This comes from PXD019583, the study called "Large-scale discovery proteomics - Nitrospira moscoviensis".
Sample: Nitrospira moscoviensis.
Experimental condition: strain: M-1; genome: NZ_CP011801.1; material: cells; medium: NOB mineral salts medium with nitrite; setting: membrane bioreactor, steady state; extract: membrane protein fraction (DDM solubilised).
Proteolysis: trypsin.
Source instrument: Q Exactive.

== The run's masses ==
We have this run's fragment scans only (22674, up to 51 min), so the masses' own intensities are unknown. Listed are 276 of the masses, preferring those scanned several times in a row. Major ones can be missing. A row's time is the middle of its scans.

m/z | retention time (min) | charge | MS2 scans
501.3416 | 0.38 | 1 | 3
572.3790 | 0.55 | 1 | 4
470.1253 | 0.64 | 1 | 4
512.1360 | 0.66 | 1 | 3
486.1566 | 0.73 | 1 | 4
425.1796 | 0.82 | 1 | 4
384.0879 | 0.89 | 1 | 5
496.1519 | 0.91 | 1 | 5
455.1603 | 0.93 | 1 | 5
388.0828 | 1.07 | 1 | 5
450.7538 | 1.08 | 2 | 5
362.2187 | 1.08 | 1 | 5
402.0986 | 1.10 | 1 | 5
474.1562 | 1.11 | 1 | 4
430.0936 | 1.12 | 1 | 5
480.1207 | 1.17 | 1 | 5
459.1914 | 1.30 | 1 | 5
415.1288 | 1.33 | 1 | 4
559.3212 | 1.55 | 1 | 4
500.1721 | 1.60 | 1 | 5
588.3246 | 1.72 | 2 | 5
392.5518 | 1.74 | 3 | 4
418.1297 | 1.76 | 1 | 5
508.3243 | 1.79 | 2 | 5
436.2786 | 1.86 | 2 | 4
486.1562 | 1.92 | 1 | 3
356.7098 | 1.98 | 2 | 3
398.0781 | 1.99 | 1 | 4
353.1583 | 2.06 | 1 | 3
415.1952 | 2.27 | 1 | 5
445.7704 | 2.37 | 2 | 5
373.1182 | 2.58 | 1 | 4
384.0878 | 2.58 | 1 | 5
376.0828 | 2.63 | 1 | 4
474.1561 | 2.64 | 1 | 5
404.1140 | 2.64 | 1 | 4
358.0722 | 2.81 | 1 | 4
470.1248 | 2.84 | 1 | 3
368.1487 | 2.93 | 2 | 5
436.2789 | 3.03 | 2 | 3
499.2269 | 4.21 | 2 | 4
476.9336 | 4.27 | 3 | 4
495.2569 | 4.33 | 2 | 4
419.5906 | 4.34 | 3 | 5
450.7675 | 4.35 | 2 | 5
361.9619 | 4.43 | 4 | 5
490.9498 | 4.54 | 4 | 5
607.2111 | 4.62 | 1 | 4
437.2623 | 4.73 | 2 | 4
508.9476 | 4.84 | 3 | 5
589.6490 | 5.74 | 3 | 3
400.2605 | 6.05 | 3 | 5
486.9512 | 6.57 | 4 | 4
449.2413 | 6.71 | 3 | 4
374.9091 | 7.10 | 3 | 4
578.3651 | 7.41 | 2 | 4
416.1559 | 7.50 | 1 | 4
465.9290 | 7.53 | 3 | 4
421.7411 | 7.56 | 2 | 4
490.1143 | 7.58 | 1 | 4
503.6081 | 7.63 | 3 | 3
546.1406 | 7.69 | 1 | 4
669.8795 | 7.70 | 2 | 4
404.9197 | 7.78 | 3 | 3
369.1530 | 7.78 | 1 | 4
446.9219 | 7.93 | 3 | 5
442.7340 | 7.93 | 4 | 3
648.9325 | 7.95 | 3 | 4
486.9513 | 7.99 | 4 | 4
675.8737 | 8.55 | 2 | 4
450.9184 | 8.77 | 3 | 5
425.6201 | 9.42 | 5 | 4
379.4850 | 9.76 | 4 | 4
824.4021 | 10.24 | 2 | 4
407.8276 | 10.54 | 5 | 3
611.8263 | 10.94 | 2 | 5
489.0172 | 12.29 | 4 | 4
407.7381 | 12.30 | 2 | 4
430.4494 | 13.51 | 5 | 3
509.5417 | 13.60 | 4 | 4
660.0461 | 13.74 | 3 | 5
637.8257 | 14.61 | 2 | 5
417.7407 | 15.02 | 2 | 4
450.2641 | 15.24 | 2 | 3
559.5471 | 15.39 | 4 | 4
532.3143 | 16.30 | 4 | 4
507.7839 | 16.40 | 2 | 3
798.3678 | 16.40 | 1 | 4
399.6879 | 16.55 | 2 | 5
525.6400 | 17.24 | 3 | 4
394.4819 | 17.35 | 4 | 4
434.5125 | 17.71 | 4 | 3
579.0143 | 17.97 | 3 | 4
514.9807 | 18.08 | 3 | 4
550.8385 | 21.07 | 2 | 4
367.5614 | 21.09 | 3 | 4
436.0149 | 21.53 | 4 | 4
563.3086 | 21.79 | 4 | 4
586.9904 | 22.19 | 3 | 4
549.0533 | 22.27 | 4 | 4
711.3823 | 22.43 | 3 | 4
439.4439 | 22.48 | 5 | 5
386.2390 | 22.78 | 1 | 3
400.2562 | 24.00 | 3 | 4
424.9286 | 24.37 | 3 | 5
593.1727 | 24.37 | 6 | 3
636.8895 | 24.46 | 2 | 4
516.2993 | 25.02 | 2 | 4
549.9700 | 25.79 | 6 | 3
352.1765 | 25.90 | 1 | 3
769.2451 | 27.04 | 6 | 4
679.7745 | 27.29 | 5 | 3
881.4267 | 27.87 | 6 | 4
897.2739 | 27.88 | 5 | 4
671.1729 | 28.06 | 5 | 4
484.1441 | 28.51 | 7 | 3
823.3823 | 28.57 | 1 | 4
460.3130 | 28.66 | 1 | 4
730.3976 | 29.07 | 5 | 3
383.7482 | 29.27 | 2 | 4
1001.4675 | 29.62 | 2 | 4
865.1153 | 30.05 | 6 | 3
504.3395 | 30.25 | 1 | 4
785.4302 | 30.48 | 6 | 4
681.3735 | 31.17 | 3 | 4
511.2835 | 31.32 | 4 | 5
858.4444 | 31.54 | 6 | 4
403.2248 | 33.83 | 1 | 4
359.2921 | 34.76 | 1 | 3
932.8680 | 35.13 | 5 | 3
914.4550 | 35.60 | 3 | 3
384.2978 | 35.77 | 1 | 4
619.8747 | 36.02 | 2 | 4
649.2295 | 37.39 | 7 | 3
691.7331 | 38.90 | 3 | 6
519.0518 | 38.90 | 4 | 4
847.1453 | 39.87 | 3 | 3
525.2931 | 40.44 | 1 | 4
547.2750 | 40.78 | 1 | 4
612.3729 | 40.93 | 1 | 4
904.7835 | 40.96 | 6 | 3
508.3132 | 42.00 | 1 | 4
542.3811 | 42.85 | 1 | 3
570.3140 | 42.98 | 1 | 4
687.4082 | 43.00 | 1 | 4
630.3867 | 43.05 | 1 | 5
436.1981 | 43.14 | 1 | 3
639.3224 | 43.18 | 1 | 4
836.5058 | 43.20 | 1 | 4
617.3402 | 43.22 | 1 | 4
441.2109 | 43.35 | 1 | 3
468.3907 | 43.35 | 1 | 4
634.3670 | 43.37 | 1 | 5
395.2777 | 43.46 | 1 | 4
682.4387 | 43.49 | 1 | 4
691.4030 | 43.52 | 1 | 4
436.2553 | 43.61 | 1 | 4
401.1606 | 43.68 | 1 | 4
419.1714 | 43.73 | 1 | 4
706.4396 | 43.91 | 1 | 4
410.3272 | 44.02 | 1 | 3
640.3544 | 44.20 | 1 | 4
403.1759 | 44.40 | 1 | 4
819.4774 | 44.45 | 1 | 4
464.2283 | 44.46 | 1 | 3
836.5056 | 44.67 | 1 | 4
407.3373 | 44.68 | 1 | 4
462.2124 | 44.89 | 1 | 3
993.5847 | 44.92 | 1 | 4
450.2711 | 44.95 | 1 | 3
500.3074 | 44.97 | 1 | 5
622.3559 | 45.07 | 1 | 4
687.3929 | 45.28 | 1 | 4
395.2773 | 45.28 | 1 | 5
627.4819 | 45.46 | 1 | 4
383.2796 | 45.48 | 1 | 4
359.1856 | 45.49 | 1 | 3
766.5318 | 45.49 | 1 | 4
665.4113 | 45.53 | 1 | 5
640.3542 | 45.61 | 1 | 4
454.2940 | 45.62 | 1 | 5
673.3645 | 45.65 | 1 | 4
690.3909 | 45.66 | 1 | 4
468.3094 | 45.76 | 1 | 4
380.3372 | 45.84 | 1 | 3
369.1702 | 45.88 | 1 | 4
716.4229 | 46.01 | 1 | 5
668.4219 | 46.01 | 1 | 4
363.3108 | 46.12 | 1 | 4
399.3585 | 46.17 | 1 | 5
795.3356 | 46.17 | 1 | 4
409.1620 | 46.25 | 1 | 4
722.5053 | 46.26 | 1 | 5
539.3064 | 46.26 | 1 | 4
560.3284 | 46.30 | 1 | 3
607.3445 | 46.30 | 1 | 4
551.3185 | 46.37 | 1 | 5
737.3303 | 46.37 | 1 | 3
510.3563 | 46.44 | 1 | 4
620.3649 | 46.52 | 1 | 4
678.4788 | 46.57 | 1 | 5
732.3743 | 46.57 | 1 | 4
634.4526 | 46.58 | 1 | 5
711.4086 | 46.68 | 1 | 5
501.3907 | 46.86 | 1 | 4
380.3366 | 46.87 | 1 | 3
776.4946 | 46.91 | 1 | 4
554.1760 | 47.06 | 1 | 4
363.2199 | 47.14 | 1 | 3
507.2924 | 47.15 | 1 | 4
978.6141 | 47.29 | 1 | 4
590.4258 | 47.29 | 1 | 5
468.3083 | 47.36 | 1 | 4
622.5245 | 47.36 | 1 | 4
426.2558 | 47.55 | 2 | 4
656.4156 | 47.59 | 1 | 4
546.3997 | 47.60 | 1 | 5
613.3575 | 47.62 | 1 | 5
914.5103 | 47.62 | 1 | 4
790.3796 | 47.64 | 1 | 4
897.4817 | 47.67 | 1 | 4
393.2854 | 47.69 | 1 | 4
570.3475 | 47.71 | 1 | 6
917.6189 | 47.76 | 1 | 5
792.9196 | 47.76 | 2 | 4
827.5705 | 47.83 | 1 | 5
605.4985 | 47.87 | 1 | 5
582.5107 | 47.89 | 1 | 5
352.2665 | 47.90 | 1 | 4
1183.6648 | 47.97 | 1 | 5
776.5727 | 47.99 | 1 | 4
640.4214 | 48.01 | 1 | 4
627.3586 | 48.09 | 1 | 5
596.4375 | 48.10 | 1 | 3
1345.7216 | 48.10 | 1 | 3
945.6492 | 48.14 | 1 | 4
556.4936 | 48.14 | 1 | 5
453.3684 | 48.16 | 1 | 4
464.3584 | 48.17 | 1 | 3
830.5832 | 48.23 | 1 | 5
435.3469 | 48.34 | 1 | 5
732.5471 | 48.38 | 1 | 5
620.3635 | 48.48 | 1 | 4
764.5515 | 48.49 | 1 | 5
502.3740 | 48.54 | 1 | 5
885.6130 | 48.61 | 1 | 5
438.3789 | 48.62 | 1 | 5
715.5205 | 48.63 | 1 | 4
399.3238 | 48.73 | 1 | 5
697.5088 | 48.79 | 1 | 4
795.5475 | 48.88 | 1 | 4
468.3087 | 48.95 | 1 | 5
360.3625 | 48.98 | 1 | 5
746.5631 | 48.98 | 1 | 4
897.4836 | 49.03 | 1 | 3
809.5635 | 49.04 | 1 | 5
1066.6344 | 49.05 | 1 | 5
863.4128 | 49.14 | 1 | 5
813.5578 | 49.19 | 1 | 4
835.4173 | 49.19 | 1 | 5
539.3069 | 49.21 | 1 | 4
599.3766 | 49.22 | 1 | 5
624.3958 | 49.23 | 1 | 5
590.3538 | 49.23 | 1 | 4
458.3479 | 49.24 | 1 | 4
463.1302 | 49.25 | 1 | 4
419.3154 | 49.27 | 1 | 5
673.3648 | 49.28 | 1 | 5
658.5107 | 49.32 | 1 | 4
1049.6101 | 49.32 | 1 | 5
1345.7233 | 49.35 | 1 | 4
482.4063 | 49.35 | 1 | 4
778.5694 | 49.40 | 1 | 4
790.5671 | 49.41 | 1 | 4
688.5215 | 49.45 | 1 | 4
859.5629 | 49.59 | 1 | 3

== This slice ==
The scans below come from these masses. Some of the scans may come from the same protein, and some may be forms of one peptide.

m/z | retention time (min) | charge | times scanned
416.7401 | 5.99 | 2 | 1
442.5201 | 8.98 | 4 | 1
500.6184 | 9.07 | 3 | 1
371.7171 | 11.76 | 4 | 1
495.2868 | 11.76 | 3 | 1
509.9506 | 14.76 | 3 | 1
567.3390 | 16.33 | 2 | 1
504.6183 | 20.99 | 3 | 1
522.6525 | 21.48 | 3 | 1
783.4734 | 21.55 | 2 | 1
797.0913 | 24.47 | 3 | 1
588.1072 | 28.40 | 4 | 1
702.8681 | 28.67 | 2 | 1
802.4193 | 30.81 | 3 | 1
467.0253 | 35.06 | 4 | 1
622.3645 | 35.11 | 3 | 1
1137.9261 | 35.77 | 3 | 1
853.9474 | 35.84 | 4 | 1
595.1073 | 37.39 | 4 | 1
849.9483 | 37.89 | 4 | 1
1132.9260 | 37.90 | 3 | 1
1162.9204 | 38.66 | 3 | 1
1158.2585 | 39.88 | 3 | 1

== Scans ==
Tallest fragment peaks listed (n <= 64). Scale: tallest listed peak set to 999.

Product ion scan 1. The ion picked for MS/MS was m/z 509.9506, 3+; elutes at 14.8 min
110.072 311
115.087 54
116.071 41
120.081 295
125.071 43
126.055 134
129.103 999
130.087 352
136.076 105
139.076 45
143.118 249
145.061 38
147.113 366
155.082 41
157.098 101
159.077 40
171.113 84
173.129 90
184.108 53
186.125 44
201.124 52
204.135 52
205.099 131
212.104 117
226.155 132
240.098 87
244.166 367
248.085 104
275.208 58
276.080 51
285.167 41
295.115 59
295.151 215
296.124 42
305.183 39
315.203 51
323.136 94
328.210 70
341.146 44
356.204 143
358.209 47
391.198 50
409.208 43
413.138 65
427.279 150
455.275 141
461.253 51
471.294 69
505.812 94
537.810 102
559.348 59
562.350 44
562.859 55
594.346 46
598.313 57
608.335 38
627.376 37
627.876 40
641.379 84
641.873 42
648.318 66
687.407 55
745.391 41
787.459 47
Annotated peaks: 147.11 -> y1 +K, 244.17 -> y2 +P, 358.21 -> y3 +N, 537.81 -> y9²⁺, 594.35 -> y10²⁺ +I, 126.06 -> b1 +[Formyl]-P, 240.10 -> b2 +N, 341.15 -> b3 +T, 129.10 -> y1-H2O, 130.09 -> y1-NH3, 226.16 -> y2-H2O, 505.81 -> y9-CH4SO²⁺, 562.35 -> y10-CH4SO²⁺, 323.14 -> b3-H2O, 212.10 -> a2
Match: [Formyl]-PNTIARIM[Oxidation]TKNPK
Confidence: 0.90
Could also be: nothing close
From: CBS domain-containing protein (NITMOv2_1735, A0A0K2GB32)

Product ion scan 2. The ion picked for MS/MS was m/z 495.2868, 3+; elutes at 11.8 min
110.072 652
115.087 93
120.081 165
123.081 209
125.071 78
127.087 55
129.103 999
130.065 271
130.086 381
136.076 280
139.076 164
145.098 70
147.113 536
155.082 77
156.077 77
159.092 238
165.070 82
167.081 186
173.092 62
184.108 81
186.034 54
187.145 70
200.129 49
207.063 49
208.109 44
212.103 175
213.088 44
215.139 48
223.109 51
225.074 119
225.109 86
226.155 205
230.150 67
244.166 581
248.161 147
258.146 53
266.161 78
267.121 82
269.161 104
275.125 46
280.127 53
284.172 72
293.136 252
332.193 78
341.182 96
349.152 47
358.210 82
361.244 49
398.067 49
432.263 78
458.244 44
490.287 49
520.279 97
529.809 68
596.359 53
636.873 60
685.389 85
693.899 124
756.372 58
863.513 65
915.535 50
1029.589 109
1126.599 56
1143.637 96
Against scan 1, the neutral mass is about 43.99 Da lighter. The peaks in common include that scan's y1, y2 and y3.
Annotated peaks: 147.11 -> y1 +K, 244.17 -> y2 +P, 358.21 -> y3 +N, 529.81 -> y9²⁺, 636.87 -> y11²⁺ +TI, 693.90 -> y12²⁺ +N, 212.10 -> b2 +PN, 129.10 -> y1-H2O, 130.09 -> y1-NH3, 226.16 -> y2-H2O, 341.18 -> y3-NH3, 685.39 -> y12-NH3²⁺, 184.11 -> a2
Match: PNTIARIMTKNPK
Confidence: 0.99
Could also be: nothing close
From: CBS domain-containing protein (NITMOv2_1735, A0A0K2GB32)

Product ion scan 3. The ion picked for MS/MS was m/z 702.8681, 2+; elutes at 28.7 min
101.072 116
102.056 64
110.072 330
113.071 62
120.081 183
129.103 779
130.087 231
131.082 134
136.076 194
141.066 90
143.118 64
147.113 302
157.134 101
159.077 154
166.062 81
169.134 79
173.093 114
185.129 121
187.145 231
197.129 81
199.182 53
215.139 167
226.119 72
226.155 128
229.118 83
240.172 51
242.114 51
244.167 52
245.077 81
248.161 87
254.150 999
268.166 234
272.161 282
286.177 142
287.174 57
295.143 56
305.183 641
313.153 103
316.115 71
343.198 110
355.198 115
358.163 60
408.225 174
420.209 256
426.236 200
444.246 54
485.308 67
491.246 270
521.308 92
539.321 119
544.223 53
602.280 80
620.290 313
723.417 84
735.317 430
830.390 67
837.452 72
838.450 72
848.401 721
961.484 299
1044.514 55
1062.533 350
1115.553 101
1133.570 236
Annotated peaks: 147.11 -> y1 +K, 248.16 -> y2 +T, 305.18 -> y3 +G, 420.21 -> y4 +D, 491.25 -> y5 +A, 620.29 -> y6 +E, 735.32 -> y7 +D, 848.40 -> y8 +L, 961.48 -> y9 +I, 1062.53 -> y10 +T, 1133.57 -> y11 +A, 159.08 -> b2 +GT, 272.16 -> b3 +I, 343.20 -> b4 +A, 444.25 -> b5 +T, 129.10 -> y1-H2O, 130.09 -> y1-NH3, 287.17 -> y3-H2O, 602.28 -> y6-H2O, 830.39 -> y8-H2O, 1044.51 -> y10-H2O, 1115.55 -> y11-H2O, 141.07 -> b2-H2O, 254.15 -> b3-H2O, 426.24 -> b5-H2O, 539.32 -> b6-H2O, 131.08 -> a2, 244.17 -> a3, 157.13 -> int IA-CO, 173.09 -> int AT, 185.13 -> int IA, 187.15 -> int TI-CO, 197.13 -> int TI-H2O, 215.14 -> int TI, 229.12 -> int LD, 245.08 -> int DE, 268.17 -> int TIA-H2O, 286.18 -> int TIA, 316.12 -> int DEA, 358.16 -> int LDE, 102.06 -> imm(E)
Match: GTIATILDEADGTK
Confidence: 0.99
Could also be: nothing close
From: Penicillin-binding protein activator LpoB (NITMOv2_3177, A0A0K2GF46)

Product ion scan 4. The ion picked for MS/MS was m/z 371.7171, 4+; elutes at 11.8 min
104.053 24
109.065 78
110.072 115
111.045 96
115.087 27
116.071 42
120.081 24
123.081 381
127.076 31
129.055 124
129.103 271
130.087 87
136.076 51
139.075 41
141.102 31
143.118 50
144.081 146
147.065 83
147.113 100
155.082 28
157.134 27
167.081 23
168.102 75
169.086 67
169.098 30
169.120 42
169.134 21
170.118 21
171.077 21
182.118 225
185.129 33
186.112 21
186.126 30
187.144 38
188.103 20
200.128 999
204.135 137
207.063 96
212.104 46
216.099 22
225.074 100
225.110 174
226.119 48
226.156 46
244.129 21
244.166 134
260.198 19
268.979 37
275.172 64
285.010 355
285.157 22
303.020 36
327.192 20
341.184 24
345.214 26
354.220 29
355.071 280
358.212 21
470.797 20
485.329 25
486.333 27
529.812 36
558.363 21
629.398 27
Same neutral mass as scan 2, in a different charge state and at about the same time. The peaks in common include scan 2's b2, y1, y2, y3 and y9²⁺.
Annotated peaks: 147.11 -> y1 +K, 244.17 -> y2 +P, 358.21 -> y3 +N, 529.81 -> y9²⁺, 212.10 -> b2 +PN, 327.19 -> b6²⁺, 129.10 -> y1-H2O, 130.09 -> y1-NH3, 226.16 -> y2-H2O, 341.18 -> y3-NH3, 285.16 -> a3, 104.05 -> imm(M)
Match: PNTIARIMTKNPK
Confidence: 0.90
Could also be: nothing close
From: CBS domain-containing protein (NITMOv2_1735, A0A0K2GB32)

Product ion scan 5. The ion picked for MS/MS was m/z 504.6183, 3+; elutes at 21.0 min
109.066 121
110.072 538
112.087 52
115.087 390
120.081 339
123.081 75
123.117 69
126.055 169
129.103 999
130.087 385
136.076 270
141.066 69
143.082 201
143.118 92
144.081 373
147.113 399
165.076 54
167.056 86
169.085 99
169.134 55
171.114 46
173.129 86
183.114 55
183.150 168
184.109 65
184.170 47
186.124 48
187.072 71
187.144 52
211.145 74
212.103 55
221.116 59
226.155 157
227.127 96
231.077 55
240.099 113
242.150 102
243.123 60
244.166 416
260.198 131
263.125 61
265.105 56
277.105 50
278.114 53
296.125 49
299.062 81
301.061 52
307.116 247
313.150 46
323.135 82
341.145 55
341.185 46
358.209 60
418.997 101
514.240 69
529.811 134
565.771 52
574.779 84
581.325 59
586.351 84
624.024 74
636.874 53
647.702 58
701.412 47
Relative to scan 1, the neutral mass is about 16.00 Da lighter. Shared peaks include that scan's b1, b2, b3, y1, y2 and y3. Shifted by that mass, divided by the ion's charge: that scan's y9²⁺ to 529.81, y10²⁺ to 586.35.
Annotated peaks: 147.11 -> y1 +K, 244.17 -> y2 +P, 358.21 -> y3 +N, 529.81 -> y9²⁺, 586.35 -> y10²⁺ +I, 636.87 -> y11²⁺ +T, 126.06 -> b1 +[Formyl]-P, 240.10 -> b2 +N, 341.15 -> b3 +T, 341.19 -> b6²⁺ +IAR, 129.10 -> y1-H2O, 130.09 -> y1-NH3, 226.16 -> y2-H2O, 323.14 -> b3-H2O, 212.10 -> a2, 313.15 -> a3, 112.09 -> imm(R-NH3)
Match: [Formyl]-PNTIARIMTKNPK
Confidence: 0.90
Could also be: nothing close
From: CBS domain-containing protein (NITMOv2_1735, A0A0K2GB32)

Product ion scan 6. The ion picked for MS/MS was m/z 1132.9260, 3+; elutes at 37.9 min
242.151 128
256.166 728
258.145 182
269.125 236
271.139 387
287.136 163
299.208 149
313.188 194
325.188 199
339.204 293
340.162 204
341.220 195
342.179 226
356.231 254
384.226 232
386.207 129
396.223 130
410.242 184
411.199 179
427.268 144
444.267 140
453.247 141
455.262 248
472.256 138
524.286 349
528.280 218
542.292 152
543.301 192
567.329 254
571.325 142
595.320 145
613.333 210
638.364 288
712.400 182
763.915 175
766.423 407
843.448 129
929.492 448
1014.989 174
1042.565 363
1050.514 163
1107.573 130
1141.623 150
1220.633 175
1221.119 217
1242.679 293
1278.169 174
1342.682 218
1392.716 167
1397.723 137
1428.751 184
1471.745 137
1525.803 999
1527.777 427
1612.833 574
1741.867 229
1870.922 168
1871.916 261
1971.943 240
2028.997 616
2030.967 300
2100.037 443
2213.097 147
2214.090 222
Annotated peaks: 567.33 -> y4, 638.36 -> y5 +A, 766.42 -> y6 +Q, 929.49 -> y7 +Y, 1042.57 -> y8 +L, 1141.62 -> y9 +V, 571.33 -> y9²⁺, 1242.68 -> y10 +T, 1428.75 -> y12 +GE, 1525.80 -> y13 +P, 1612.83 -> y14 +S, 1741.87 -> y15 +E, 1971.94 -> y17 +TE, 2029.00 -> y18 +G, 1014.99 -> y18²⁺, 2100.04 -> y19 +A, 1050.51 -> y19²⁺, 2213.10 -> y20 +L, 1220.63 -> y23²⁺ +GGL, 1342.68 -> y25²⁺ +ML, 256.17 -> b3 +ALA, 384.23 -> b5 +AG, 455.26 -> b6 +A, 542.29 -> b7 +S, 613.33 -> b8 +A, 712.40 -> b9 +V, 843.45 -> b10 +M, 1870.92 -> b21, 524.29 -> b7-H2O, 595.32 -> b8-H2O, 356.23 -> a5, 427.27 -> a6, 242.15 -> int LAG, 258.15 -> int SAV, 271.14 -> int AAGA, 287.14 -> int AGAS, 313.19 -> int LAAG, 341.22 -> int LGGL, 1871.92 -> b21 M+1, 2214.09 -> y20 M+1
Match: ALAAGASAVMLGGLLAGTEESPGETVLYQARTYK with an M+1 precursor
Confidence: 0.99
Could also be: nothing close
From: Inosine-5'-monophosphate dehydrogenase (guaB, A0A0K2G9X3)

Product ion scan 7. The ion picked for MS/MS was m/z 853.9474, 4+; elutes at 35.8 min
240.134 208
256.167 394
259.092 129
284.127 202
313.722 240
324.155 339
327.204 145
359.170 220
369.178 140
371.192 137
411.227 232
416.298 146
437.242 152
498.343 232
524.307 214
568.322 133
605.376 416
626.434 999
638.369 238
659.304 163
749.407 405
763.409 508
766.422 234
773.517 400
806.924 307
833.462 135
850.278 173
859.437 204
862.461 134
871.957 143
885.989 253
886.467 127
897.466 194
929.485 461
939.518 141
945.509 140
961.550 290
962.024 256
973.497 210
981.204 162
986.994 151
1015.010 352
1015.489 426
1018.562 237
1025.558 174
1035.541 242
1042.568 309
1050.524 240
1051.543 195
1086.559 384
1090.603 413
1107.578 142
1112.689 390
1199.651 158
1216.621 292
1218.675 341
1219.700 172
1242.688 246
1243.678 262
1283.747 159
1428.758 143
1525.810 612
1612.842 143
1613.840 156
Annotated peaks: 411.23 -> y3 +TYK, 638.37 -> y5 +AR, 766.42 -> y6 +Q, 929.49 -> y7 +Y, 1042.57 -> y8 +L, 1242.69 -> y10 +TV, 1428.76 -> y12 +GE, 1525.81 -> y13 +P, 763.41 -> y13²⁺, 1612.84 -> y14 +S, 806.92 -> y14²⁺, 1015.01 -> y18²⁺, 1050.52 -> y19²⁺ +A, 256.17 -> b3 +ALA, 327.20 -> b4 +A, 859.44 -> b10, 1086.56 -> b13 +LGG, 1199.65 -> b14 +L, 749.41 -> y6-NH3, 1025.56 -> y8-NH3, 284.13 -> int PGE, 1613.84 -> y14 M+1
Match: ALAAGASAVM[Oxidation]LGGLLAGTEESPGETVLYQARTYK with an M+1 precursor
Confidence: 0.90
Could also be: nothing close
From: Inosine-5'-monophosphate dehydrogenase (guaB, A0A0K2G9X3)

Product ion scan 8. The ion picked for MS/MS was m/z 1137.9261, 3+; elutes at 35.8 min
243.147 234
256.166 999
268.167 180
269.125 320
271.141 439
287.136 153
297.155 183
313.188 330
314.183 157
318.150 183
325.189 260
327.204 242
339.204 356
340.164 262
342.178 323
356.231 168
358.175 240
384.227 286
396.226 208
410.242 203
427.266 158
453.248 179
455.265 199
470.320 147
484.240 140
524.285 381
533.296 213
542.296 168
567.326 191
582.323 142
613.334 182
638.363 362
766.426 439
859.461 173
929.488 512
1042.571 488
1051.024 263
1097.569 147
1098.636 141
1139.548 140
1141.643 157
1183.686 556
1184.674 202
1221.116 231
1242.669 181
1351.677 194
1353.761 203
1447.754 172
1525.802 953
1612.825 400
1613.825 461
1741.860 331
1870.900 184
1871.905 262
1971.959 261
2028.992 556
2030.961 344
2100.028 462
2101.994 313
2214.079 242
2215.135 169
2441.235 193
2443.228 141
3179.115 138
Annotated peaks: 567.33 -> y4, 638.36 -> y5 +A, 766.43 -> y6 +Q, 929.49 -> y7 +Y, 1042.57 -> y8 +L, 1141.64 -> y9 +V, 1242.67 -> y10 +T, 1525.80 -> y13 +PGE, 1612.83 -> y14 +S, 1741.86 -> y15 +E, 1870.90 -> y16 +E, 1971.96 -> y17 +T, 2028.99 -> y18 +G, 2100.03 -> y19 +A, 256.17 -> b3 +ALA, 327.20 -> b4 +A, 384.23 -> b5 +G, 455.27 -> b6 +A, 542.30 -> b7 +S, 613.33 -> b8 +A, 524.29 -> b7-H2O, 356.23 -> a5, 427.27 -> a6, 271.14 -> int AAGA, 287.14 -> int AGAS, 313.19 -> int LAAG, 318.15 -> int AVM[Oxidation], 484.24 -> int PGETV, 1613.83 -> y14 M+1, 1871.91 -> y16 M+1
Match: ALAAGASAVM[Oxidation]LGGLLAGTEESPGETVLYQARTYK
Confidence: 0.99
Could also be: nothing close
From: Inosine-5'-monophosphate dehydrogenase (guaB, A0A0K2G9X3)

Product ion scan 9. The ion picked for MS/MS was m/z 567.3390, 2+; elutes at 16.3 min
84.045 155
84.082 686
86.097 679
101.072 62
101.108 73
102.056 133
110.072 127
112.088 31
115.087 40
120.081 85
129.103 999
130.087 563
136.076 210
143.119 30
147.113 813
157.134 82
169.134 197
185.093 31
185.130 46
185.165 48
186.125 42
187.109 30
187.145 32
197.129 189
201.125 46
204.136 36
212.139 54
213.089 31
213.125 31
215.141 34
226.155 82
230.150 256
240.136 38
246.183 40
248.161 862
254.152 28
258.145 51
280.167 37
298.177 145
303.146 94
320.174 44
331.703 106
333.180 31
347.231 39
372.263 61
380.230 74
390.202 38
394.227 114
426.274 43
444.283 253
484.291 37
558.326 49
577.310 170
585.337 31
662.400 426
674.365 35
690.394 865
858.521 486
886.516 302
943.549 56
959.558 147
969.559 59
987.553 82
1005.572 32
Annotated peaks: 147.11 -> y1 +K, 248.16 -> y2 +T, 347.23 -> y3 +V, 444.28 -> y4 +P, 320.17 -> b2 +YR, 577.31 -> b5 +ISG, 690.39 -> b6 +I, 394.23 -> b7²⁺ +P, 886.52 -> b8 +V, 129.10 -> y1-H2O, 130.09 -> y1-NH3, 230.15 -> y2-H2O, 426.27 -> y4-H2O, 303.15 -> b2-NH3, 969.56 -> b9-H2O, 662.40 -> a6, 858.52 -> a8, 169.13 -> int PV-CO, 197.13 -> int PV, 201.13 -> int IS, 240.14 -> int ISG-H2O, 258.15 -> int ISG, 280.17 -> int PVT-H2O, 298.18 -> int PVT, 84.08 -> imm(K-NH3), 86.10 -> imm(L/I), 101.11 -> imm(K), 112.09 -> imm(R-NH3), 136.08 -> imm(Y)
Match: YRISGIPVTK
Confidence: 0.99
Could also be: nothing close
From: Inosine-5'-monophosphate dehydrogenase (guaB, A0A0K2G9X3)

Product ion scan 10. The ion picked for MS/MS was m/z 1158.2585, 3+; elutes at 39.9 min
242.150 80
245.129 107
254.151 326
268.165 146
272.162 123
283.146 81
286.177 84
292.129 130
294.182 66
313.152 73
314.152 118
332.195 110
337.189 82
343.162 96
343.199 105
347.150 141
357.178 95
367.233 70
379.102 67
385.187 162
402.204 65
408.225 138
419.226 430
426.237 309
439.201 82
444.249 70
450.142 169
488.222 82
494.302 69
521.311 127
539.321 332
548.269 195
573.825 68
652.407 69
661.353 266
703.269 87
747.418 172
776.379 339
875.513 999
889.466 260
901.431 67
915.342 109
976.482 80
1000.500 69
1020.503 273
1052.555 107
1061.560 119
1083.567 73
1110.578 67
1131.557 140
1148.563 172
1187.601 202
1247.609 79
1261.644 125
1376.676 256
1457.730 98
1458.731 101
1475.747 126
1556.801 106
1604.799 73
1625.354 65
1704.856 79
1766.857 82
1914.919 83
Annotated peaks: 332.20 -> y3 +NAK, 419.23 -> y4 +S, 548.27 -> y5 +E, 661.35 -> y6 +L, 776.38 -> y7 +D, 889.47 -> y8 +I, 1020.50 -> y9 +M, 1148.56 -> y10 +Q, 1261.64 -> y11 +L, 1376.68 -> y12 +D, 1475.75 -> y13 +V, 1766.86 -> y15 +YQ, 272.16 -> b3 +GTI, 343.20 -> b4 +A, 444.25 -> b5 +T, 402.20 -> y4-NH3, 1458.73 -> y13-NH3, 254.15 -> b3-H2O, 426.24 -> b5-H2O, 539.32 -> b6-H2O, 652.41 -> b7-H2O, 242.15 -> int LQ, 268.17 -> int TIA-H2O, 286.18 -> int TIA, 292.13 -> int YQ, 343.16 -> int QVD, 357.18 -> int DLQ, 439.20 -> int FYQ, 488.22 -> int DLQM
Match: GTIATILDEADGTKAVFYQVDLQMIDLESNAK with an M+3 precursor
Confidence: 0.90
Could also be: GTIATILDEADGTKAVFYQ[Deamidated]VDLQMIDLESNAK with an M+2 precursor (0.05)
A deamidated peptide is hard to tell from a heavier isotope of the unmodified one.
From: Penicillin-binding protein activator LpoB (NITMOv2_3177, A0A0K2GF46)

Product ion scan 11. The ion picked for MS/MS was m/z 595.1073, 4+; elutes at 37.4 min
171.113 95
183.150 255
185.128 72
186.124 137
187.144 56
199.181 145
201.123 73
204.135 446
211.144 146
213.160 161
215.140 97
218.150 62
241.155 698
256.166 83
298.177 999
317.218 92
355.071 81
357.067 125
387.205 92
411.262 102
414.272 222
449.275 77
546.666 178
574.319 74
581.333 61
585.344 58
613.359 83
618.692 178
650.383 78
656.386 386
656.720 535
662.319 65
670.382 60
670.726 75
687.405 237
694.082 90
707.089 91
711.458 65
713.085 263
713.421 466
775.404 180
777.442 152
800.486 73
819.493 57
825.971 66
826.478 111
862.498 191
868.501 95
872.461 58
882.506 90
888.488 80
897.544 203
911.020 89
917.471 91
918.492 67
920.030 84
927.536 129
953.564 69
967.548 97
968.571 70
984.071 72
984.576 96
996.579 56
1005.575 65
Annotated peaks: 204.14 -> y2 +GK, 317.22 -> y3 +L, 414.27 -> y4 +P, 897.54 -> y10, 449.28 -> y10²⁺, 711.46 -> y14²⁺, 819.49 -> y16²⁺ +TD, 546.67 -> y16³⁺, 927.54 -> y18²⁺ +TD, 618.69 -> y18³⁺, 984.07 -> y19²⁺ +L, 656.39 -> y19³⁺, 694.08 -> y20³⁺ +I, 713.09 -> y21³⁺ +G, 241.16 -> b2 +[Formyl]-LV, 298.18 -> b3 +G, 411.26 -> b4 +I, 825.97 -> b15²⁺, 186.12 -> y2-H2O, 868.50 -> y17-NH3²⁺, 213.16 -> a2, 171.11 -> int GI, 183.15 -> int PL-CO, 187.14 -> int LT-CO, 211.14 -> int PL, 215.14 -> int LT, 656.72 -> y19³⁺ M+1, 713.42 -> y21³⁺ M+1, 826.48 -> b15²⁺ M+1, 984.58 -> y19²⁺ M+1
Match: [Formyl]-LVGILTDTDIVRRAVAGGKPLGK
Confidence: 0.75
Could also be: nothing close
From: CBS domain-containing protein (NITMOv2_1735, A0A0K2GB32), if the peptide is right

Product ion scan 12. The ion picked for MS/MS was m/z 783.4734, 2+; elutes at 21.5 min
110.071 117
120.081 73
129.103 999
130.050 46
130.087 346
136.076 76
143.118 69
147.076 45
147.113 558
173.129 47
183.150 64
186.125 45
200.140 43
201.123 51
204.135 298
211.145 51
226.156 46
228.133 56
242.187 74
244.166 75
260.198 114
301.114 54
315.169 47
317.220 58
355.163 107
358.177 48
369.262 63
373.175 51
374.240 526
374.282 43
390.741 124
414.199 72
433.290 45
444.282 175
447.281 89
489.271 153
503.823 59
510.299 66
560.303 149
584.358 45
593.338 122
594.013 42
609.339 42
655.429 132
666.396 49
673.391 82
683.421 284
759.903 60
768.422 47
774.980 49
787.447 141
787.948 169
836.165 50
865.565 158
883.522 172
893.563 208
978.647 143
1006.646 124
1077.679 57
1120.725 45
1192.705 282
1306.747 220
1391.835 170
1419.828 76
Annotated peaks: 147.11 -> y1 +K, 260.20 -> y2 +I, 317.22 -> y3 +G, 374.24 -> y4 +G, 489.27 -> y5 +D, 560.30 -> y6 +A, 673.39 -> y7 +I, 883.52 -> y9 +PI, 369.26 -> b3 +VLR, 584.36 -> b6 +GTG, 683.42 -> b7 +V, 390.74 -> b8²⁺ +P, 893.56 -> b9 +I, 447.28 -> b9²⁺, 1006.65 -> b10 +I, 503.82 -> b10²⁺, 1077.68 -> b11 +A, 1192.71 -> b12 +D, 1306.75 -> b14 +GG, 1419.83 -> b15 +I, 129.10 -> y1-H2O, 130.09 -> y1-NH3, 242.19 -> y2-H2O, 510.30 -> b5-NH3, 666.40 -> b7-NH3, 655.43 -> a7, 865.57 -> a9, 978.65 -> a10, 1391.84 -> a15, 183.15 -> int PI-CO, 211.15 -> int PI, 228.13 -> int GGI, 301.11 -> int ADGG, 315.17 -> int GTGV
Match: VLRGTGVPIIADGGIK
Confidence: 0.99
Could also be: nothing close
From: Inosine-5'-monophosphate dehydrogenase (guaB, A0A0K2G9X3)

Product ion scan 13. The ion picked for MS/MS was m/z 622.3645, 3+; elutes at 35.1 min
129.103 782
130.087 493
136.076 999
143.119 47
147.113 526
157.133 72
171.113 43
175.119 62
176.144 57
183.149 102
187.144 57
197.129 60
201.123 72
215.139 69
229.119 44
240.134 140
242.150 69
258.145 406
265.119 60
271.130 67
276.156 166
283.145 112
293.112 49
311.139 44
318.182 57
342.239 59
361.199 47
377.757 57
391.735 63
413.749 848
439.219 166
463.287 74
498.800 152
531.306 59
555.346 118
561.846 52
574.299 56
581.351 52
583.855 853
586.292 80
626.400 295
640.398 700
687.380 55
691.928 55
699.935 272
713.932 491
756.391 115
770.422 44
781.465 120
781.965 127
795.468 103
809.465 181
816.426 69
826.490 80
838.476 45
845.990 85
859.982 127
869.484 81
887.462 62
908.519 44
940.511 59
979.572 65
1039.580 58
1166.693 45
Annotated peaks: 147.11 -> y1 +K, 276.16 -> y2 +E, 439.22 -> y3 +Y, 586.29 -> y4 +F, 756.39 -> y6 +GL, 869.48 -> y7 +L, 940.51 -> y8 +A, 1039.58 -> y9 +V, 826.49 -> b7, 413.75 -> b7²⁺, 463.29 -> b8²⁺ +V, 498.80 -> b9²⁺ +A, 555.35 -> b10²⁺ +L, 1166.69 -> b11 +G, 583.86 -> b11²⁺, 640.40 -> b12²⁺ +L, 713.93 -> b13²⁺ +F, 795.47 -> b14²⁺ +Y, 859.98 -> b15²⁺ +E, 129.10 -> y1-H2O, 130.09 -> y1-NH3, 258.15 -> y2-H2O, 581.35 -> b5-NH3, 809.47 -> b7-NH3, 908.52 -> b8-NH3, 979.57 -> b9-NH3, 143.12 -> int VA-CO, 171.11 -> int VA, 201.12 -> int LD-CO, 229.12 -> int LD, 242.15 -> int ALG, 265.12 -> int YE-CO, 283.15 -> int FY-CO, 293.11 -> int YE, 311.14 -> int FY, 318.18 -> int GLF, 136.08 -> imm(Y)
Match: TRRALLDVALGLFYEK
Confidence: 0.99
Could also be: nothing close
From: HTH tetR-type domain-containing protein (NITMOv2_3878, A0A0K2GH27)

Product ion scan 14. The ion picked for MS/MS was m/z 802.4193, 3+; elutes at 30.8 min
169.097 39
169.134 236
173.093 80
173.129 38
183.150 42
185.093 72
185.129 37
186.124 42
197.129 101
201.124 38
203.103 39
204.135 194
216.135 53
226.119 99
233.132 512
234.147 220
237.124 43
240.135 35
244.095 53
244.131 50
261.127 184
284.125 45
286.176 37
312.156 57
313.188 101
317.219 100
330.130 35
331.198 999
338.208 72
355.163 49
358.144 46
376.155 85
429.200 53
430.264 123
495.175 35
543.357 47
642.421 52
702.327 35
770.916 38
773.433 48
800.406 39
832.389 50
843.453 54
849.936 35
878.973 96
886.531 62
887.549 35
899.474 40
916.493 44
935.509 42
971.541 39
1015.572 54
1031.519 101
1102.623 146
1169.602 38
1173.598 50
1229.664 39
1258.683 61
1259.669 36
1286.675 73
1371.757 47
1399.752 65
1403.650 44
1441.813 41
Annotated peaks: 234.15 -> y2 +SK, 331.20 -> y3 +P, 430.26 -> y4 +V, 543.36 -> y5 +L, 642.42 -> y6 +V, 971.54 -> y9 +DDV, 261.13 -> b2 +M[Oxidation]L, 376.16 -> b3 +D, 1169.60 -> b10, 832.39 -> b14²⁺, 216.14 -> y2-H2O, 313.19 -> y3-H2O, 197.13 -> b2-CH4SO, 312.16 -> b3-CH4SO, 358.14 -> b3-H2O, 233.13 -> a2, 185.09 -> int PS, 244.10 -> int DQ, 330.13 -> int DDV, 355.16 -> int QEP, 429.20 -> int DDVV, 495.18 -> int TYDD
Match: M[Oxidation]LDQEPRLGLTYDDVVLVPSK with an M+1 precursor
Confidence: 0.99
Could also be: nothing close
From: Inosine-5'-monophosphate dehydrogenase (guaB, A0A0K2G9X3)

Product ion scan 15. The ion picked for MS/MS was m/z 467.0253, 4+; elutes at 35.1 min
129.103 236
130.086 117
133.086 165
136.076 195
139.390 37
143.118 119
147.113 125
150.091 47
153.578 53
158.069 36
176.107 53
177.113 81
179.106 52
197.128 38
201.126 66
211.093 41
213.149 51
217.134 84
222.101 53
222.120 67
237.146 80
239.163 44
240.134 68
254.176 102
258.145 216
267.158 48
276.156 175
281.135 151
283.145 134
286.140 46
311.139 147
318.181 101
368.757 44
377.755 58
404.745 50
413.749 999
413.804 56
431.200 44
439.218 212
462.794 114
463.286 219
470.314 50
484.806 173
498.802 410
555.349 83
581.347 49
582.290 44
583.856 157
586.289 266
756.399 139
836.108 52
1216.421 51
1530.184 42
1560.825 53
Same neutral mass as scan 13, in a different charge state and at about the same time. Shared peaks include that scan's b9²⁺, b10²⁺, b11²⁺, y1, y2, y3, y4 and y6.
Annotated peaks: 147.11 -> y1 +K, 276.16 -> y2 +E, 439.22 -> y3 +Y, 586.29 -> y4 +F, 756.40 -> y6 +GL, 413.75 -> b7²⁺, 463.29 -> b8²⁺ +V, 498.80 -> b9²⁺ +A, 555.35 -> b10²⁺ +L, 583.86 -> b11²⁺ +G, 129.10 -> y1-H2O, 130.09 -> y1-NH3, 258.15 -> y2-H2O, 581.35 -> b5-NH3, 404.75 -> b7-H2O²⁺, 283.15 -> int FY-CO, 286.14 -> int DVA, 311.14 -> int FY, 318.18 -> int GLF, 136.08 -> imm(Y)
Match: TRRALLDVALGLFYEK
Confidence: 0.90
Could also be: nothing close
From: HTH tetR-type domain-containing protein (NITMOv2_3878, A0A0K2GH27)

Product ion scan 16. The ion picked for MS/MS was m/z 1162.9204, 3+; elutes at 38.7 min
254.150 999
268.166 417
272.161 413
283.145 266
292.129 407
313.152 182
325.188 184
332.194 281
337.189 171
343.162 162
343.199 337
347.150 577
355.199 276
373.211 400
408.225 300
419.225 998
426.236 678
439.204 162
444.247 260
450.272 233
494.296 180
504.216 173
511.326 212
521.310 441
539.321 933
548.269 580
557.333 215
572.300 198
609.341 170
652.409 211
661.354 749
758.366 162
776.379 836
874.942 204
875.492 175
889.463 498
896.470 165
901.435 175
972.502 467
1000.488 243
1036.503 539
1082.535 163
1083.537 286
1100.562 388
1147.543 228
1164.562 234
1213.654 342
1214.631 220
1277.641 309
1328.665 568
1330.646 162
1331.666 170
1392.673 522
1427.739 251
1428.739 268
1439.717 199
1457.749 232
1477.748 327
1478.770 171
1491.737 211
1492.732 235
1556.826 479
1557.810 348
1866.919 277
Annotated peaks: 332.19 -> y3 +NAK, 419.23 -> y4 +S, 548.27 -> y5 +E, 661.35 -> y6 +L, 776.38 -> y7 +D, 889.46 -> y8 +I, 1036.50 -> y9 +M[Oxidation], 1164.56 -> y10 +Q, 1277.64 -> y11 +L, 1392.67 -> y12 +D, 1491.74 -> y13 +V, 272.16 -> b3 +GTI, 343.20 -> b4 +A, 444.25 -> b5 +T, 557.33 -> b6 +I, 1100.56 -> b11, 1457.75 -> b15, 1556.83 -> b16 +V, 758.37 -> y7-H2O, 972.50 -> y9-CH4SO, 1147.54 -> y10-NH3, 1328.67 -> y12-CH4SO, 1427.74 -> y13-CH4SO, 254.15 -> b3-H2O, 325.19 -> b4-H2O, 426.24 -> b5-H2O, 539.32 -> b6-H2O, 652.41 -> b7-H2O, 896.47 -> b9-H2O, 1082.54 -> b11-H2O, 292.13 -> int YQ, 343.16 -> int QVD, 504.22 -> int DLQM[Oxidation], 1083.54 -> b11-H2O M+1, 1428.74 -> y13-CH4SO M+1, 1492.73 -> y13 M+1
Match: GTIATILDEADGTKAVFYQVDLQM[Oxidation]IDLESNAK with an M+1 precursor
Confidence: 0.95
Could also be: nothing close
From: Penicillin-binding protein activator LpoB (NITMOv2_3177, A0A0K2GF46)

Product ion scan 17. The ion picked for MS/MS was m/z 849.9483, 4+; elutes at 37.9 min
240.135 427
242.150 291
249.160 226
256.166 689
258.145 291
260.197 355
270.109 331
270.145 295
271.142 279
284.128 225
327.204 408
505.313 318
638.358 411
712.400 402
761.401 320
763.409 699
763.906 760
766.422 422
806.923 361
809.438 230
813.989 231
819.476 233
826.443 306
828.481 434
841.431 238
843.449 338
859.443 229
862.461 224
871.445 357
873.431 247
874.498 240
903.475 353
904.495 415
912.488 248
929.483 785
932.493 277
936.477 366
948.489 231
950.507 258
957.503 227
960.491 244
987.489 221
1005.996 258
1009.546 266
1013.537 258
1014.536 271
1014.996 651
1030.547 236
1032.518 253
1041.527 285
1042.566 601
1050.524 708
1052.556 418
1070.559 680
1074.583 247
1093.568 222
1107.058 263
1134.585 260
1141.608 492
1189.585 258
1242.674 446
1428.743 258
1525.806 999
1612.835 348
Annotated peaks: 638.36 -> y5, 766.42 -> y6 +Q, 929.48 -> y7 +Y, 1042.57 -> y8 +L, 1242.67 -> y10 +TV, 1428.74 -> y12 +GE, 1525.81 -> y13 +P, 763.41 -> y13²⁺, 1612.84 -> y14 +S, 806.92 -> y14²⁺, 871.45 -> y15²⁺ +E, 1015.00 -> y18²⁺ +GTE, 1050.52 -> y19²⁺ +A, 1107.06 -> y20²⁺ +L, 256.17 -> b3 +ALA, 327.20 -> b4 +A, 712.40 -> b9, 843.45 -> b10 +M, 1013.54 -> b12 +LG, 1070.56 -> b13 +G, 1006.00 -> y18-H2O²⁺, 1041.53 -> y19-H2O²⁺, 1052.56 -> b13-H2O, 240.14 -> int SAV-H2O, 242.15 -> int LAG, 258.15 -> int SAV, 271.14 -> int AAGA, 763.91 -> y13²⁺ M+1, 1014.54 -> b12 M+1
Match: ALAAGASAVMLGGLLAGTEESPGETVLYQARTYK with an M+1 precursor
Confidence: 0.99
Could also be: nothing close
From: Inosine-5'-monophosphate dehydrogenase (guaB, A0A0K2G9X3)

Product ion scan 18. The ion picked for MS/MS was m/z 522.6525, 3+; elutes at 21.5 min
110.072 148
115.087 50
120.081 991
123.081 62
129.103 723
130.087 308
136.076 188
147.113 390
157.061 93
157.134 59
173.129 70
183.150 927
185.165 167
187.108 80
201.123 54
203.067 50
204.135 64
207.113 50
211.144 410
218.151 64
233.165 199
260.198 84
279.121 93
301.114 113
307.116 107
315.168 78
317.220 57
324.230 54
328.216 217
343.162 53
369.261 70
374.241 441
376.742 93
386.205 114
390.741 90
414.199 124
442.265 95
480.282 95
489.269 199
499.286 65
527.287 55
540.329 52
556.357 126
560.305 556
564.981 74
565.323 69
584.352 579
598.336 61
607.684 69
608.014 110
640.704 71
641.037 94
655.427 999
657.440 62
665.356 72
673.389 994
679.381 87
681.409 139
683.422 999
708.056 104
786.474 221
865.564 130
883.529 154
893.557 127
The same neutral mass as scan 12, at another charge and at about the same time. Recurring here: that scan's y1, y2, y3, y4, y5, y6, y7 and y9.
Annotated peaks: 147.11 -> y1 +K, 260.20 -> y2 +I, 317.22 -> y3 +G, 374.24 -> y4 +G, 489.27 -> y5 +D, 560.31 -> y6 +A, 673.39 -> y7 +I, 786.47 -> y8 +I, 883.53 -> y9 +P, 442.27 -> y9²⁺, 369.26 -> b3 +VLR, 584.35 -> b6 +GTG, 683.42 -> b7 +V, 390.74 -> b8²⁺ +P, 893.56 -> b9 +I, 129.10 -> y1-H2O, 130.09 -> y1-NH3, 185.17 -> a2, 556.36 -> a6, 655.43 -> a7, 865.56 -> a9, 183.15 -> int PI-CO, 211.14 -> int PI, 301.11 -> int ADGG, 315.17 -> int GTGV, 324.23 -> int PII, 343.16 -> int DGGI
Match: VLRGTGVPIIADGGIK
Confidence: 0.99
Could also be: nothing close
From: Inosine-5'-monophosphate dehydrogenase (guaB, A0A0K2G9X3)

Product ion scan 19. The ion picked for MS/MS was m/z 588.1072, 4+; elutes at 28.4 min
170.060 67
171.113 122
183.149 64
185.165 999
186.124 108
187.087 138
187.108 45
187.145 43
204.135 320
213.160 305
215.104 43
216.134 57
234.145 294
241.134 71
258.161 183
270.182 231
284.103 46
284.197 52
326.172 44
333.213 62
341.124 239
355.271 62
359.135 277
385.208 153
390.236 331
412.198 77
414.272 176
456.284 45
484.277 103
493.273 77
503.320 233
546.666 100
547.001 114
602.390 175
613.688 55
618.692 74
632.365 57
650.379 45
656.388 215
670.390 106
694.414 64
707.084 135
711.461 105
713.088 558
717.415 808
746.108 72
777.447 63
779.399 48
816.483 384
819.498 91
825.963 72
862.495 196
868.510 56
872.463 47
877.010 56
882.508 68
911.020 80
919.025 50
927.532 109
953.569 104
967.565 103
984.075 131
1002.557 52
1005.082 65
Annotated peaks: 204.14 -> y2 +GK, 414.27 -> y4 +PL, 711.46 -> y14²⁺, 819.50 -> y16²⁺ +TD, 546.67 -> y16³⁺, 877.01 -> y17²⁺ +D, 927.53 -> y18²⁺ +T, 618.69 -> y18³⁺, 984.08 -> y19²⁺ +L, 656.39 -> y19³⁺, 713.09 -> y21³⁺ +GI, 746.11 -> y22³⁺ +V, 213.16 -> b2 +LV, 270.18 -> b3 +G, 186.12 -> y2-H2O, 187.11 -> y2-NH3, 919.03 -> y18-NH3²⁺, 694.41 -> b7-H2O, 185.17 -> a2, 284.20 -> int GIL, 547.00 -> y16³⁺ M+1
Match: LVGILTDTDIVRRAVAGGKPLGK
Confidence: 0.90
Could also be: nothing close
From: CBS domain-containing protein (NITMOv2_1735, A0A0K2GB32)

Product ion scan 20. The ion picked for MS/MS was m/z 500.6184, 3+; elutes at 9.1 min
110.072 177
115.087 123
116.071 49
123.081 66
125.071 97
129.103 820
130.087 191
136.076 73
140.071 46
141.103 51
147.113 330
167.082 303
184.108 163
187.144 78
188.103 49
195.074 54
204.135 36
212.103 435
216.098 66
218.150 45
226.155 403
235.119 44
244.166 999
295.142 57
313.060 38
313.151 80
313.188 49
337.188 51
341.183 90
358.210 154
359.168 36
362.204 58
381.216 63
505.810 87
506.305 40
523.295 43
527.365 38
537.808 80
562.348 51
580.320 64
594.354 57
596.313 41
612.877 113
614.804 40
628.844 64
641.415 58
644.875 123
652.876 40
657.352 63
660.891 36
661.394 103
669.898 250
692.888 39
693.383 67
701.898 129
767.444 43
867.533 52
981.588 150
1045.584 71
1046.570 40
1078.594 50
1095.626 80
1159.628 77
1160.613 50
Compared with scan 4, this peptide measures about 15.99 Da heavier. Shared peaks include scan 4's b2, y1, y2 and y3. Moved by the same mass, divided by the ion's charge: scan 4's y9²⁺ to 537.81.
Annotated peaks: 147.11 -> y1 +K, 244.17 -> y2 +P, 358.21 -> y3 +N, 537.81 -> y9²⁺, 594.35 -> y10²⁺ +I, 644.88 -> y11²⁺ +T, 701.90 -> y12²⁺ +N, 212.10 -> b2 +PN, 313.15 -> b3 +T, 628.84 -> b11²⁺, 129.10 -> y1-H2O, 130.09 -> y1-NH3, 226.16 -> y2-H2O, 341.18 -> y3-NH3, 505.81 -> y9-CH4SO²⁺, 562.35 -> y10-CH4SO²⁺, 612.88 -> y11-CH4SO²⁺, 669.90 -> y12-CH4SO²⁺, 692.89 -> y12-H2O²⁺, 693.38 -> y12-NH3²⁺, 195.07 -> b2-NH3, 295.14 -> b3-H2O, 184.11 -> a2, 188.10 -> int NT-CO, 216.10 -> int NT
Match: PNTIARIM[Oxidation]TKNPK
Confidence: 0.99
Could also be: nothing close
From: CBS domain-containing protein (NITMOv2_1735, A0A0K2GB32)

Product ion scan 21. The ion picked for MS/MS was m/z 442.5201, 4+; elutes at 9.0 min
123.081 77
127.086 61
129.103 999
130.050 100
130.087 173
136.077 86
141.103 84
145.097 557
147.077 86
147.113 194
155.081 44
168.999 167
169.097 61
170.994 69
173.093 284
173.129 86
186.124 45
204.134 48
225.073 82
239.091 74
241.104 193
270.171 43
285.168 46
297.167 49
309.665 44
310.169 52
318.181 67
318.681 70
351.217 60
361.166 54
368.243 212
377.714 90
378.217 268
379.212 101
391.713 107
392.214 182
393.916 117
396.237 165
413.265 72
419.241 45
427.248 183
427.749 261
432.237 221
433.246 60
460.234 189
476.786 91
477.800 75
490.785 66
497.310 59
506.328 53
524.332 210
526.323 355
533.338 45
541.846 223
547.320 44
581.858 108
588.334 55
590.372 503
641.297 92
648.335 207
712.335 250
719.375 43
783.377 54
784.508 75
Annotated peaks: 147.11 -> y1 +K, 784.51 -> y7, 506.33 -> y9²⁺ +AR, 541.85 -> y10²⁺ +A, 590.37 -> y11²⁺ +P, 393.92 -> y11³⁺, 361.17 -> b3 +M[Oxidation]RG, 460.23 -> b4 +V, 588.33 -> b5 +K, 129.10 -> y1-H2O, 130.09 -> y1-NH3, 533.34 -> y10-NH3²⁺, 581.86 -> y11-NH3²⁺, 297.17 -> b3-CH4SO, 396.24 -> b4-CH4SO, 524.33 -> b5-CH4SO, 432.24 -> a4
Match: M[Oxidation]RGVKPAARPLTRVAK
Confidence: 0.90
Could also be: nothing close
From: HTH tetR-type domain-containing protein (NITMOv2_3878, A0A0K2GH27)

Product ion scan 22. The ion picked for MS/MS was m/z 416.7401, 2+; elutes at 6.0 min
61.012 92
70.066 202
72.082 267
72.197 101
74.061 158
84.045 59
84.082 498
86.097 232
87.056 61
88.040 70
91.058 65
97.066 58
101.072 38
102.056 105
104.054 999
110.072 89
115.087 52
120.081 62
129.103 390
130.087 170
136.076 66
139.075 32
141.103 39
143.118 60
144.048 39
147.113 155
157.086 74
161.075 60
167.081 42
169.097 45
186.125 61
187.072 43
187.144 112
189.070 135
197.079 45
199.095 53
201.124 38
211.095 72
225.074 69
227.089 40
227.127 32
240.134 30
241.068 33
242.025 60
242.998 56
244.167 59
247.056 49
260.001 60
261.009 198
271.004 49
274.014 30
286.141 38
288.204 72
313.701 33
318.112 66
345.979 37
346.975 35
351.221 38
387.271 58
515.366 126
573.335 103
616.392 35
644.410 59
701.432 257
Annotated peaks: none
Match: not identified

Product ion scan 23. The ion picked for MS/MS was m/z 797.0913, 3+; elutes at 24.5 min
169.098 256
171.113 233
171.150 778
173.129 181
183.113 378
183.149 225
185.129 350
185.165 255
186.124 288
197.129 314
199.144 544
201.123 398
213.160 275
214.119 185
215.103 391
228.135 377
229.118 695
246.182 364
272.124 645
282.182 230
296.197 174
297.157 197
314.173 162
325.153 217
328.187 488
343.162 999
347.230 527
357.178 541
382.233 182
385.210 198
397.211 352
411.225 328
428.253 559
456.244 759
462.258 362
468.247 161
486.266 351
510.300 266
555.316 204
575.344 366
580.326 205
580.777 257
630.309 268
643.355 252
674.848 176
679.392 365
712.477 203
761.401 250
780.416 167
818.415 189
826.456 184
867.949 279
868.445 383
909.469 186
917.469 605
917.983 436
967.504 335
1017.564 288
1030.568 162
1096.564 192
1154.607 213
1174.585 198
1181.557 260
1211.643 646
Annotated peaks: 246.18 -> y2 +VK, 347.23 -> y3 +T, 462.26 -> y4 +D, 575.34 -> y5 +L, 1017.56 -> y9, 1154.61 -> y10 +H, 1211.64 -> y11 +G, 674.85 -> y12²⁺ +H, 818.42 -> y15²⁺ +DTA, 867.95 -> y16²⁺ +V, 917.47 -> y17²⁺ +V, 228.14 -> b3 +AGV, 343.16 -> b4 +D, 456.24 -> b5 +L, 555.32 -> b6 +V, 325.15 -> b4-H2O, 428.25 -> a5, 272.12 -> int GVD, 314.17 -> int VVD, 328.19 -> int VDL, 385.21 -> int GVDL, 868.45 -> y16²⁺ M+1
Match: AGVDLVVVDTAHGHSQQVLDTVK with an M+1 precursor
Confidence: 0.99
Could also be: nothing close
From: Inosine-5'-monophosphate dehydrogenase (guaB, A0A0K2G9X3)

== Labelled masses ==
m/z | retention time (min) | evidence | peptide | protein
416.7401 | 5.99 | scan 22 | unassigned | -
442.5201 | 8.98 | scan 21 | M[Oxidation]RGVKPAARPLTRVAK | HTH tetR-type domain-containing protein (A0A0K2GH27)
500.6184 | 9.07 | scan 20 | PNTIARIM[Oxidation]TKNPK | CBS domain-containing protein (A0A0K2GB32)
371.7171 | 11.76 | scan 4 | PNTIARIMTKNPK | CBS domain-containing protein (A0A0K2GB32)
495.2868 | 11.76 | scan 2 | PNTIARIMTKNPK | CBS domain-containing protein (A0A0K2GB32)
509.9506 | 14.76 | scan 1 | [Formyl]-PNTIARIM[Oxidation]TKNPK | CBS domain-containing protein (A0A0K2GB32)
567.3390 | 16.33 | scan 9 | YRISGIPVTK | guaB
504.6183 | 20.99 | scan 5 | [Formyl]-PNTIARIMTKNPK | CBS domain-containing protein (A0A0K2GB32)
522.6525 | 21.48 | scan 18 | VLRGTGVPIIADGGIK | guaB
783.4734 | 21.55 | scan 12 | VLRGTGVPIIADGGIK | guaB
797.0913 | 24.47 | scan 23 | AGVDLVVVDTAHGHSQQVLDTVK with an M+1 precursor | guaB
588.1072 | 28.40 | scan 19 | LVGILTDTDIVRRAVAGGKPLGK | CBS domain-containing protein (A0A0K2GB32)
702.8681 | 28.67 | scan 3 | GTIATILDEADGTK | Penicillin-binding protein activator LpoB (A0A0K2GF46)
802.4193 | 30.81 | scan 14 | M[Oxidation]LDQEPRLGLTYDDVVLVPSK with an M+1 precursor | guaB
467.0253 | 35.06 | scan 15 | TRRALLDVALGLFYEK | HTH tetR-type domain-containing protein (A0A0K2GH27)
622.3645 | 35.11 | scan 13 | TRRALLDVALGLFYEK | HTH tetR-type domain-containing protein (A0A0K2GH27)
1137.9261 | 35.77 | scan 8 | ALAAGASAVM[Oxidation]LGGLLAGTEESPGETVLYQARTYK | guaB
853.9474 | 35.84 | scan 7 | ALAAGASAVM[Oxidation]LGGLLAGTEESPGETVLYQARTYK with an M+1 precursor | guaB
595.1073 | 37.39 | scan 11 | [Formyl]-LVGILTDTDIVRRAVAGGKPLGK (uncertain) | CBS domain-containing protein (A0A0K2GB32), if the peptide is right
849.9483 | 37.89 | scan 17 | ALAAGASAVMLGGLLAGTEESPGETVLYQARTYK with an M+1 precursor | guaB
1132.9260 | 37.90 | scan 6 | ALAAGASAVMLGGLLAGTEESPGETVLYQARTYK with an M+1 precursor | guaB
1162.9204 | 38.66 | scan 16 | GTIATILDEADGTKAVFYQVDLQM[Oxidation]IDLESNAK with an M+1 precursor | Penicillin-binding protein activator LpoB (A0A0K2GF46)
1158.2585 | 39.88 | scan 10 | GTIATILDEADGTKAVFYQVDLQMIDLESNAK with an M+3 precursor | Penicillin-binding protein activator LpoB (A0A0K2GF46)

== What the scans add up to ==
- Scans 1, 2, 4, 5, 19 and 20: 2 peptides of CBS domain-containing protein (NITMOv2_1735, A0A0K2GB32). These scans cover residues 2-14 and 45-67 of its 144 residues. Scan 11 may belong here too.
- Scans 3, 10 and 16: 2 peptides of Penicillin-binding protein activator LpoB (NITMOv2_3177, A0A0K2GF46). These scans cover residues 153-184 of its 203 residues.
- Scans 6, 7, 8, 9, 12, 14, 17, 18 and 23: 5 peptides of Inosine-5'-monophosphate dehydrogenase (guaB, A0A0K2G9X3). These scans cover residues 1-21, 117-126, 239-261, 326-341 and 349-382 of its 488 residues.
- Scans 13, 15 and 21: 2 peptides of HTH tetR-type domain-containing protein (NITMOv2_3878, A0A0K2GH27). These scans cover residues 1-16 and 21-36 of its 209 residues.